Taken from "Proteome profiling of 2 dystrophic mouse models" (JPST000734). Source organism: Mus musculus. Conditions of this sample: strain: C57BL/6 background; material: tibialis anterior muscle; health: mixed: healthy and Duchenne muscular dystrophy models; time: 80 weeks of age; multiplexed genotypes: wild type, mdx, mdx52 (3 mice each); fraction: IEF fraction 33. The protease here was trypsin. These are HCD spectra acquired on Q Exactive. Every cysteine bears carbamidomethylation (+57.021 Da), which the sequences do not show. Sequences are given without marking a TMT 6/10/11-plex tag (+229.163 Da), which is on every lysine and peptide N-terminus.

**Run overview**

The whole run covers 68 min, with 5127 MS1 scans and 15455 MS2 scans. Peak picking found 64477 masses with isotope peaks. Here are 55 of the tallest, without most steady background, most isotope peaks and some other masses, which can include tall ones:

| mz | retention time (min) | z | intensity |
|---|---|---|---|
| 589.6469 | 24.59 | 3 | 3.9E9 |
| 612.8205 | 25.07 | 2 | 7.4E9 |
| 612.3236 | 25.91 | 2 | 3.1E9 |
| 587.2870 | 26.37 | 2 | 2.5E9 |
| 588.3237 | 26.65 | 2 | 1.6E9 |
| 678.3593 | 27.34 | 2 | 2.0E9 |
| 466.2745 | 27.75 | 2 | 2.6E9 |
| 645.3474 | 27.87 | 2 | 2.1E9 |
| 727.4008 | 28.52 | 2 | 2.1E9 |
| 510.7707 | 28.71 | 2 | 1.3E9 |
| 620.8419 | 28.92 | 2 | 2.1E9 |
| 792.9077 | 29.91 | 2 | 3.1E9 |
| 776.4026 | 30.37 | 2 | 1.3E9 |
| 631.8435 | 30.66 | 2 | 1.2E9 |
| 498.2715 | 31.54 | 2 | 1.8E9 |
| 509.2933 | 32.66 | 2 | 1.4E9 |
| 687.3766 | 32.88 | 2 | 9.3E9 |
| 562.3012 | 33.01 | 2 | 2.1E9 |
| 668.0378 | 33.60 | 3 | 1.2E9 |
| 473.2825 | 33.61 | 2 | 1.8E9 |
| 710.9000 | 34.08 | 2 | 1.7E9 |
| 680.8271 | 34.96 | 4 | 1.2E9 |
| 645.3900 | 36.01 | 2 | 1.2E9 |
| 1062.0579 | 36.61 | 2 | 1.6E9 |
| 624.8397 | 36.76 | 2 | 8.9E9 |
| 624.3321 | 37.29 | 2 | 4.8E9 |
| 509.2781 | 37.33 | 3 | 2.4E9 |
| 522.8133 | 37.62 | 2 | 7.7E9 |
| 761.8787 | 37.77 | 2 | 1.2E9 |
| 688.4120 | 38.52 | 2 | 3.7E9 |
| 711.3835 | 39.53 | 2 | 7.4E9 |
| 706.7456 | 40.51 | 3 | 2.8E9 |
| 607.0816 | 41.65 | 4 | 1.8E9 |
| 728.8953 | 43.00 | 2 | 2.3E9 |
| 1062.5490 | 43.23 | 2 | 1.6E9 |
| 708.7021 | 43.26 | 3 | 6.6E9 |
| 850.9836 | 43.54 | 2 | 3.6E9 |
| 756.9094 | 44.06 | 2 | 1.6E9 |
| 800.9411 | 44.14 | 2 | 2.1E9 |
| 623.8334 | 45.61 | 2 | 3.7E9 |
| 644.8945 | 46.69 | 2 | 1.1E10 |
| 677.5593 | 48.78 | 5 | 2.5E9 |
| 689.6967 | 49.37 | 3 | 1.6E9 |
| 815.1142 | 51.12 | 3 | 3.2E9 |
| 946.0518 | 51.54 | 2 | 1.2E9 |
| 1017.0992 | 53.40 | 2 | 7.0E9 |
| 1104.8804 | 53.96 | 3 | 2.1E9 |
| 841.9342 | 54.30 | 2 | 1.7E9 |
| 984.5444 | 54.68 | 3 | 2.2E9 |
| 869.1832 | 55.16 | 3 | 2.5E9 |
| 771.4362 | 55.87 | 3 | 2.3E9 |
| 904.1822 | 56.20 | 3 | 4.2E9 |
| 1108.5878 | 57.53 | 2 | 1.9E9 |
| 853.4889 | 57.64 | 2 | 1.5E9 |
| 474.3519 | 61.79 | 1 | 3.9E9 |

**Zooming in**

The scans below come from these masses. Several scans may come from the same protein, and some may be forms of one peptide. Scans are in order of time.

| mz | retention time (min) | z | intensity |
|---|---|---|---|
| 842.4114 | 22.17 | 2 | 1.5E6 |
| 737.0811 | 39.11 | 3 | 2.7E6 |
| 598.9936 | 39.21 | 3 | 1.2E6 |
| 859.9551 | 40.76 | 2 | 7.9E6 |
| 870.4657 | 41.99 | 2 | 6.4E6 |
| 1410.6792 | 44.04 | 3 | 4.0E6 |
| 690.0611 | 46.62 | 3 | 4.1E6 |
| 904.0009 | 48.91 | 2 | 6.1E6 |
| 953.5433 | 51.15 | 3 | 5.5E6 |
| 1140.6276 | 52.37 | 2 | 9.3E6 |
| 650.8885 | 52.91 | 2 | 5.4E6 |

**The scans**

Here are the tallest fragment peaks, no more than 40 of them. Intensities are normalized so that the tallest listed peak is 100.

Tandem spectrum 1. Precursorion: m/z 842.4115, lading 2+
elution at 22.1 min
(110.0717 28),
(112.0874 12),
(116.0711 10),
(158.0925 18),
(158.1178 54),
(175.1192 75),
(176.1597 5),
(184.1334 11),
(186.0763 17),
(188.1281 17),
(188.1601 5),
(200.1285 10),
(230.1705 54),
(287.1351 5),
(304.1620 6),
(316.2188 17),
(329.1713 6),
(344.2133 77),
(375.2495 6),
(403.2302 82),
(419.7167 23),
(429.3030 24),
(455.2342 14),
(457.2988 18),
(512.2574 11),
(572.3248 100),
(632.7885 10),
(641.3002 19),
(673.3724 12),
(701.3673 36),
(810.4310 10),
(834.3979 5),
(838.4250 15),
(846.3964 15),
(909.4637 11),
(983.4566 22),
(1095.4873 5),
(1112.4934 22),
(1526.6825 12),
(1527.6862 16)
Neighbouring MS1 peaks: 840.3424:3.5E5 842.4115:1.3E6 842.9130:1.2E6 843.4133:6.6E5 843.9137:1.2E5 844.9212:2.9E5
Peptide call: NIDEHANE[Methyl]DVER (favoured, 75%); or NIDEHANED[Methyl]VER (outside chance, 15%)
The doubt is over which residue is modified.
Protein: Ras-related protein Rab-10 (Rab10, P61027)
Fragment matches under the best match: imm. H at 110.0717; imm. R-NH3 at 112.0874; y1-NH3 at 158.0925; y1 at 175.1192; whole tag at 230.1705; y2-NH3 at 287.1351; y2 at 304.1620; a1 at 316.2188; b1 at 344.2133; y3 at 403.2302; a2 at 429.3030; b6^2+ at 455.2342; b2 at 457.2988; b7^2+ at 512.2574; b3 at 572.3248; b9-NH3^2+ at 632.7885; b9^2+ at 641.3002; a4 at 673.3724; b4 at 701.3673; a5 at 810.4310; b5 at 838.4250; y7 at 846.3964; b6 at 909.4637; y8 at 983.4566; y9 at 1112.4934

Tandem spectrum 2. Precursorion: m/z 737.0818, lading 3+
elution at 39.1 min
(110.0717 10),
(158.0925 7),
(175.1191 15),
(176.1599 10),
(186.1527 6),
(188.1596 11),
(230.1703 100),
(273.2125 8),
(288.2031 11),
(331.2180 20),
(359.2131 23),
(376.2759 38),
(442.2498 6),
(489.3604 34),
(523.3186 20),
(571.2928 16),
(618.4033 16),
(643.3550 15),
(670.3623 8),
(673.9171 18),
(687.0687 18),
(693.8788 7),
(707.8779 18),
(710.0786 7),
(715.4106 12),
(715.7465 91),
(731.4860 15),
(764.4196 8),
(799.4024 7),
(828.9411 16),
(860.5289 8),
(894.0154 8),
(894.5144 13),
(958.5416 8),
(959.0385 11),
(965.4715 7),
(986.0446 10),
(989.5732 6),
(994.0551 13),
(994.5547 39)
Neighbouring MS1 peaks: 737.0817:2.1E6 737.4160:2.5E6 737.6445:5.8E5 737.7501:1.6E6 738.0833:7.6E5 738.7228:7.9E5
Peptide call: EM[Oxidation]EVEKEELELK (secure, 99%)
Protein: Golgb1 protein (Golgb1, B2RWW2)
Fragment matches: whole tag at 230.1703; a1 at 331.2180; b1 at 359.2131; y1 at 376.2759; b2-CH4SO at 442.2498; y2 at 489.3604; b3-CH4SO at 571.2928; y3 at 618.4033; b4-CH4SO at 670.3623; y7^2+ at 673.9171; precursor-CH4SO^3+ at 715.7465; y4 at 731.4860; b5-CH4SO at 799.4024; y5 at 860.5289; y6 at 989.5732

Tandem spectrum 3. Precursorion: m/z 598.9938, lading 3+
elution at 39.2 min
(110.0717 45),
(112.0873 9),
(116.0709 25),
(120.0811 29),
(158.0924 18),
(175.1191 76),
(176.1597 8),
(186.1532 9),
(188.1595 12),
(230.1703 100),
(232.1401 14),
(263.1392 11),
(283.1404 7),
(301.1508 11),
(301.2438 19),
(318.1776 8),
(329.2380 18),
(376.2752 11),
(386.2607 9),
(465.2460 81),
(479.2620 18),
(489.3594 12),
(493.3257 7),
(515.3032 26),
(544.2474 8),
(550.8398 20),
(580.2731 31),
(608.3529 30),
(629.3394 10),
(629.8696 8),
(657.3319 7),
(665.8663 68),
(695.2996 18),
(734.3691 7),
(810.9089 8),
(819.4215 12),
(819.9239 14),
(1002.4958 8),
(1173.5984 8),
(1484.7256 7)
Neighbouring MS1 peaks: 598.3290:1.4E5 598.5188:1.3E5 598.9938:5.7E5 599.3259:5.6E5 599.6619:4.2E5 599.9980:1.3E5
Peptide call: VGELKDDDFE[Methyl]R (probable, 90%)
Protein: Dual specificity mitogen-activated protein kinase kinase 2 (Map2k2, Q63932)
Fragment matches: imm. R-NH3 at 112.0873; imm. F at 120.0811; y1-NH3 at 158.0924; y1 at 175.1191; whole tag at 230.1703; y2-NH3 at 301.1508; a1 at 301.2438; y2 at 318.1776; b1 at 329.2380; b2 at 386.2607; y3 at 465.2460; b5^2+ at 493.3257; b3 at 515.3032; b6^2+ at 550.8398; y4 at 580.2731; b7^2+ at 608.3529; b8^2+ at 665.8663; y5 at 695.2996

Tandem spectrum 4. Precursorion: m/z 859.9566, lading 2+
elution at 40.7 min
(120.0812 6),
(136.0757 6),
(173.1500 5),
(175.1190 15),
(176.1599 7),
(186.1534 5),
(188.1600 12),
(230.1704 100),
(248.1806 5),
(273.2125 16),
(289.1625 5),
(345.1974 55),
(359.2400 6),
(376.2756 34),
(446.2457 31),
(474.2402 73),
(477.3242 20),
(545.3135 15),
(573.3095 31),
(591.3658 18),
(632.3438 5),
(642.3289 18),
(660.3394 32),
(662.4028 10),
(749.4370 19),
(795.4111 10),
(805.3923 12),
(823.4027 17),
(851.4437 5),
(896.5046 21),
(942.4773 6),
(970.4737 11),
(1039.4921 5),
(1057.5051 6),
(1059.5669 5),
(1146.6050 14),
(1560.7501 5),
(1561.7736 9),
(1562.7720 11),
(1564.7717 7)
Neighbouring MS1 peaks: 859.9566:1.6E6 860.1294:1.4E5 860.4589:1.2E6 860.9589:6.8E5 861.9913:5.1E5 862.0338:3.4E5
Peptide call: DEVSYFSANTK (secure, 99%)
Protein: Inactive phospholipase C-like protein 1 (Plcl1, Q3USB7)
Fragment matches: imm. F at 120.0812; imm. Y at 136.0757; whole tag at 230.1704; b1 at 345.1974; y1 at 376.2756; a2 at 446.2457; b2 at 474.2402; y2 at 477.3242; a3 at 545.3135; b3 at 573.3095; y3 at 591.3658; a4 at 632.3438; b4-H2O at 642.3289; b4 at 660.3394; y4 at 662.4028; y5 at 749.4370; a5 at 795.4111; b5-H2O at 805.3923; b5 at 823.4027; precursor-NH3^2+ at 851.4437; y6 at 896.5046; a6 at 942.4773; b6 at 970.4737; b7-H2O at 1039.4921; b7 at 1057.5051; y7 at 1059.5669; y8 at 1146.6050

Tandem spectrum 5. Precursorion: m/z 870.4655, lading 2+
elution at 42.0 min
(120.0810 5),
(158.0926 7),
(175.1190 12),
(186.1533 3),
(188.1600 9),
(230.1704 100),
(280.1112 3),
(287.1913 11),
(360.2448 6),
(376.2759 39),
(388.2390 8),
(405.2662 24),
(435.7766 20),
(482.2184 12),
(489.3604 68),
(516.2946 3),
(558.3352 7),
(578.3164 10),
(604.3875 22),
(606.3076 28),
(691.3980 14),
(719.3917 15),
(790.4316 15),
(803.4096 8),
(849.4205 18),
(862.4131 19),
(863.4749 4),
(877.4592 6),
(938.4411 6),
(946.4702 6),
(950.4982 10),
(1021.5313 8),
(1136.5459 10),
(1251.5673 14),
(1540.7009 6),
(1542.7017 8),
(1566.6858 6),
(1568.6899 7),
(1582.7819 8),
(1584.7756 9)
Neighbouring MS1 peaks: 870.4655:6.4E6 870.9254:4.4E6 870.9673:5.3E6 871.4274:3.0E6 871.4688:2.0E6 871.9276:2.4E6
Peptide call: GTW[Dioxidation]LASGSDDLK (probable, 90%)
Protein: DDB1- and CUL4-associated factor 8 (Dcaf8, Q8N7N5)
Fragment matches: whole tag at 230.1704; b1 at 287.1913; a2 at 360.2448; y1 at 376.2759; b2 at 388.2390; y2 at 489.3604; a3 at 578.3164; y3 at 604.3875; b3 at 606.3076; a4 at 691.3980; b4 at 719.3917; b5 at 790.4316; y6 at 863.4749; b6 at 877.4592; y7 at 950.4982; b9 at 1136.5459; b10 at 1251.5673

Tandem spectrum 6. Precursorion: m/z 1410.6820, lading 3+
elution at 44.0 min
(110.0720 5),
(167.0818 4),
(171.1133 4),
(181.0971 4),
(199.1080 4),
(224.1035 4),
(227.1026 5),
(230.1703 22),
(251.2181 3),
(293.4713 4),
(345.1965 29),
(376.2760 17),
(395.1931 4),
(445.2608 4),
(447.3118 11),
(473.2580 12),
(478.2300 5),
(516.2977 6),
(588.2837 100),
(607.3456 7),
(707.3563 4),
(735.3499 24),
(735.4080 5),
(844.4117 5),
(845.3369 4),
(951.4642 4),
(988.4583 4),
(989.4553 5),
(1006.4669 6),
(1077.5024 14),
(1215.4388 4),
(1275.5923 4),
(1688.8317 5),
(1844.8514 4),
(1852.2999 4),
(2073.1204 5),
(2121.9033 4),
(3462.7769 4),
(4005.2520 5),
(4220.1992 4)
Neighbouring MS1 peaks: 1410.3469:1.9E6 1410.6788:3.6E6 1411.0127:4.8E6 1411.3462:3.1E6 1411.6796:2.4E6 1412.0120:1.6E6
Peptide call: DQDFPSSAPTLQLGP[Oxidation]GSPTQSHPPEAMATSSEGACAK with an M+1 precursor (favoured, 75%); or DQDFPSSAPTLQLGPGSPTQSHPPEAM[Oxidation]ATSSEGACAK with an M+1 precursor (outside chance, 10%)
The doubt is over which residue is modified.
Protein: Alpha-protein kinase 3 (Alpk3, Q924C5), if the peptide is right
Fragment matches under the best match: imm. H at 110.0720; LG internal at 171.1133; PT-H2O internal at 181.0971; PT internal at 199.1080; PE internal at 227.1026; whole tag at 230.1703; b1 at 345.1965; y1 at 376.2760; PPEA internal at 395.1931; a2 at 445.2608; y2 at 447.3118; b2 at 473.2580; b3 at 588.2837; y3 at 607.3456; a4 at 707.3563; b4 at 735.3499; y5 at 735.4080; y7 at 951.4642; b7-H2O at 988.4583; b7-NH3 at 989.4553; b7 at 1006.4669; b8 at 1077.5024; b10 at 1275.5923

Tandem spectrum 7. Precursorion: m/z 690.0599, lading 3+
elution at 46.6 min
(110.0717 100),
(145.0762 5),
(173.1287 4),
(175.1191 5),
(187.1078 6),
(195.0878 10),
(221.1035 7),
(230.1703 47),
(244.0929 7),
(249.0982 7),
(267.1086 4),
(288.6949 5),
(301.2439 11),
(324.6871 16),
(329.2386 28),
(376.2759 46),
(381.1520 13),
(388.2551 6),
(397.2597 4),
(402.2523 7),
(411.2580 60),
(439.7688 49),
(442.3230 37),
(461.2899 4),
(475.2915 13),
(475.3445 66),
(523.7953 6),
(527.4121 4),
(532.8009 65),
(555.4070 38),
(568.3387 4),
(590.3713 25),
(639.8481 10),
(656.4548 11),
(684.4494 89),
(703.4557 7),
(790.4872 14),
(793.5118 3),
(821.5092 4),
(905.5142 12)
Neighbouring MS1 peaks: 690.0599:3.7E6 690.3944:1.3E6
Peptide call: VLLEHGADVDSLDVK (secure, 99%)
Protein: Ankyrin repeat and SOCS box protein 12 (Asb12, Q9D738)
Fragment matches: imm. H at 110.0717; HG internal at 195.0878; whole tag at 230.1703; GAD internal at 244.0929; EH-H2O internal at 249.0982; EH internal at 267.1086; a1 at 301.2439; b1 at 329.2386; y1 at 376.2759; HGAD internal at 381.1520; b5-H2O^2+ at 402.2523; b5^2+ at 411.2580; b6^2+ at 439.7688; b2 at 442.3230; b7^2+ at 475.2915; y2 at 475.3445; b8-H2O^2+ at 523.7953; a3 at 527.4121; b8^2+ at 532.8009; b3 at 555.4070; y3 at 590.3713; b10^2+ at 639.8481; a4 at 656.4548; b4 at 684.4494; y4 at 703.4557; y5 at 790.4872; a5 at 793.5118; b5 at 821.5092; y6 at 905.5142

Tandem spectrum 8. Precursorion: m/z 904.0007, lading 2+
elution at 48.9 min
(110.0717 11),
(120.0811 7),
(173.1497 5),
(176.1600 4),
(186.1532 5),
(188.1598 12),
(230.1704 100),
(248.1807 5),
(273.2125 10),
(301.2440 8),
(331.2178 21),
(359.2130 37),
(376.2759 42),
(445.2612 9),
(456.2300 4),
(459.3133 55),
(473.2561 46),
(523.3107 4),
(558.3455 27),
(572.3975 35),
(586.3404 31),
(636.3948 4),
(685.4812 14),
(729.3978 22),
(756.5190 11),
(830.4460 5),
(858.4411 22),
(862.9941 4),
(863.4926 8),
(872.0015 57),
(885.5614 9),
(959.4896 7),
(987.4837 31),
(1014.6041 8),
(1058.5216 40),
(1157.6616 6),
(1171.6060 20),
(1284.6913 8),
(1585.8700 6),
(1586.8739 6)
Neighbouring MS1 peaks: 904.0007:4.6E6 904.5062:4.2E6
Peptide call: ENLE[Methyl]EEAIIM[Oxidation]K (probable, 90%)
Protein: NADH dehydrogenase [ubiquinone] 1 alpha subcomplex subunit 13 (Ndufa13, Q9ERS2)
Fragment matches: whole tag at 230.1704; a1 at 331.2178; b1 at 359.2130; y1 at 376.2759; a2 at 445.2612; b2-NH3 at 456.2300; y2-CH4SO at 459.3133; b2 at 473.2561; y2 at 523.3107; a3 at 558.3455; y3-CH4SO at 572.3975; b3 at 586.3404; y3 at 636.3948; y4-CH4SO at 685.4812; b4 at 729.3978; y5-CH4SO at 756.5190; a5 at 830.4460; b5 at 858.4411; precursor-CH4SO^2+ at 872.0015; y6-CH4SO at 885.5614; a6 at 959.4896; b6 at 987.4837; y7-CH4SO at 1014.6041; b7 at 1058.5216; y8-CH4SO at 1157.6616; b8 at 1171.6060; b9 at 1284.6913

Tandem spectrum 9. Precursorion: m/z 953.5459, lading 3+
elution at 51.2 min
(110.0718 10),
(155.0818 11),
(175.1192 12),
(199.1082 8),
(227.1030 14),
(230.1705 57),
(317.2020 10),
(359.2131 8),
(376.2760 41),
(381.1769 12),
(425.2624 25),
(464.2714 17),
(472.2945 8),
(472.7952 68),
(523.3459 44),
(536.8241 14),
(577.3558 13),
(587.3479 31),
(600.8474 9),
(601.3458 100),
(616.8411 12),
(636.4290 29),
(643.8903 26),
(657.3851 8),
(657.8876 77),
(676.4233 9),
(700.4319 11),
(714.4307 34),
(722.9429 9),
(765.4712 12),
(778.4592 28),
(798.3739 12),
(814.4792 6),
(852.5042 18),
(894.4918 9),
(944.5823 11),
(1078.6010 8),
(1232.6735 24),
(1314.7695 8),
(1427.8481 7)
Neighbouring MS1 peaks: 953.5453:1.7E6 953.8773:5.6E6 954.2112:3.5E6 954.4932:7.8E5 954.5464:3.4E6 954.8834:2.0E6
Peptide call: ELKDQELIQAPGPESELFK (secure, 99%)
Protein: Microtubule-associated protein (Map4, A0A0G2JFH2)
Fragment matches: PG internal at 155.0818; PE-CO internal at 199.1082; PE internal at 227.1030; whole tag at 230.1705; b1 at 359.2131; y1 at 376.2760; PGPE internal at 381.1769; b2 at 472.2945; b4^2+ at 472.7952; y2 at 523.3459; b5^2+ at 536.8241; b6^2+ at 601.3458; y9^2+ at 616.8411; y3 at 636.4290; b7^2+ at 657.8876; b8^2+ at 714.4307; y4 at 765.4712; b9^2+ at 778.4592; y5 at 852.5042; b4 at 944.5823; y7 at 1078.6010; y9 at 1232.6735; b7 at 1314.7695; b8 at 1427.8481

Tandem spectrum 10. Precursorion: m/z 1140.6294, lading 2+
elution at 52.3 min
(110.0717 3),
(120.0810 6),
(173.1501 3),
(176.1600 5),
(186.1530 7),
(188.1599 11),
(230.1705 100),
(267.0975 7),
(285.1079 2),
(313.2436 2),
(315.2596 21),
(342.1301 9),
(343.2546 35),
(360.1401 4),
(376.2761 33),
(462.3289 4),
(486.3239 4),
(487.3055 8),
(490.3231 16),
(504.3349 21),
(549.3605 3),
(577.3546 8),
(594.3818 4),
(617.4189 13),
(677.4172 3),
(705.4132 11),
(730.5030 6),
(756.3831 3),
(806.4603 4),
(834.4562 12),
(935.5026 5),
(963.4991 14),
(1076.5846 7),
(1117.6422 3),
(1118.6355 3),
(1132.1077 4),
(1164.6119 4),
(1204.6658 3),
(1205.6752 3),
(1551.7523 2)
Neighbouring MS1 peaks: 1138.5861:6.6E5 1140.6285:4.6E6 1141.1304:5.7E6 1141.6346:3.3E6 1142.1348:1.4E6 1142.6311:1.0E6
Peptide call: LFSQEELSGNSELIQK (secure, 99%)
Protein: Protein NDRG2 (Ndrg2, Q9QYG0)
Fragment matches: imm. F at 120.0810; whole tag at 230.1705; a1 at 315.2596; b1 at 343.2546; y1 at 376.2761; a2 at 462.3289; y2-H2O at 486.3239; y2-NH3 at 487.3055; b2 at 490.3231; y2 at 504.3349; a3 at 549.3605; b3 at 577.3546; y3 at 617.4189; a4 at 677.4172; b4 at 705.4132; y4 at 730.5030; a5 at 806.4603; b5 at 834.4562; a6 at 935.5026; b6 at 963.4991; b7 at 1076.5846; y8 at 1117.6422; precursor-NH3^2+ at 1132.1077; y9 at 1204.6658; y9 iso1 at 1205.6752

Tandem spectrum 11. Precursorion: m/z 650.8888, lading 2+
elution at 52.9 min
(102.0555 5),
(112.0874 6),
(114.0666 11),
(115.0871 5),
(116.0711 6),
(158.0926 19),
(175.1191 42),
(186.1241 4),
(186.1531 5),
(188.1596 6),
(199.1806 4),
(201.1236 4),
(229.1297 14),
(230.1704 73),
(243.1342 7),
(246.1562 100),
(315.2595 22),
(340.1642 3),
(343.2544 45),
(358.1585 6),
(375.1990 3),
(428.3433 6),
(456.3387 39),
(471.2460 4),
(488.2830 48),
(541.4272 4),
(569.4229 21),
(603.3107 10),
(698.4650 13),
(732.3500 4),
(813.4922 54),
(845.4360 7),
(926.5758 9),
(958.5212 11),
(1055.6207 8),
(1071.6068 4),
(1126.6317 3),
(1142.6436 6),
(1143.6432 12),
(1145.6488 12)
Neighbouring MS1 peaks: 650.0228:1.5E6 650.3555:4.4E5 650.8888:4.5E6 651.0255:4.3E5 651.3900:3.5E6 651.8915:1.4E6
Peptide call: LLIEDLEAR (secure, 99%)
Protein: NADH dehydrogenase [ubiquinone] 1 alpha subcomplex subunit 13 (Ndufa13, Q9ERS2)
Fragment matches: imm. E at 102.0555; imm. R-NH3 at 112.0874; y1-NH3 at 158.0926; y1 at 175.1191; y2-NH3 at 229.1297; whole tag at 230.1704; IE internal at 243.1342; y2 at 246.1562; a1 at 315.2595; b1 at 343.2544; IED internal at 358.1585; y3 at 375.1990; a2 at 428.3433; b2 at 456.3387; y8-NH3^2+ at 471.2460; y4 at 488.2830; a3 at 541.4272; b3 at 569.4229; y5 at 603.3107; b4 at 698.4650; y6 at 732.3500; b5 at 813.4922; y7 at 845.4360; b6 at 926.5758; y8 at 958.5212; b7 at 1055.6207

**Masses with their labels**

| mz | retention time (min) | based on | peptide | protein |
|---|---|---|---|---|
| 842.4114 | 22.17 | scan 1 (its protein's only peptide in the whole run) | NIDEHANE[Methyl]DVER (site uncertain) | Rab10 (rests on one peptide) |
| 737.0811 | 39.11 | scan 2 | EM[Oxidation]EVEKEELELK | Golgb1 |
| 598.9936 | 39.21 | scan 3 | VGELKDDDFE[Methyl]R | Map2k2 |
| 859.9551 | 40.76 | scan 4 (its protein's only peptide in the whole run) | DEVSYFSANTK | Plcl1 (rests on one peptide) |
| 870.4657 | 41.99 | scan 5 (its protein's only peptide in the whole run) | GTW[Dioxidation]LASGSDDLK | Dcaf8 (rests on one peptide) |
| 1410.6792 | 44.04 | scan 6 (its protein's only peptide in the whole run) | DQDFPSSAPTLQLGP[Oxidation]GSPTQSHPPEAMATSSEGACAK with an M+1 precursor (uncertain) | Alpk3, if the peptide is right (rests on one peptide) |
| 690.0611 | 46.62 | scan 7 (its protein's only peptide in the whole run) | VLLEHGADVDSLDVK | Asb12 (rests on one peptide) |
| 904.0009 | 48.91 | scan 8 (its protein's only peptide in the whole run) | ENLE[Methyl]EEAIIM[Oxidation]K | Ndufa13 (rests on one peptide) |
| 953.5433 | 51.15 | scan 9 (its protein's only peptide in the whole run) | ELKDQELIQAPGPESELFK | Map4 (rests on one peptide) |
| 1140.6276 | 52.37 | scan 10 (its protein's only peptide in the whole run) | LFSQEELSGNSELIQK | Ndrg2 (rests on one peptide) |
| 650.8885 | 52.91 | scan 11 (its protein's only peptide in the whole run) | LLIEDLEAR | Ndufa13 (rests on one peptide) |

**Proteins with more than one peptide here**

- Scans 8 and 11: 2 peptides of NADH dehydrogenase [ubiquinone] 1 alpha subcomplex subunit 13 (Ndufa13, Q9ERS2). These scans cover residues 60-68 and 89-99 of its 144 residues.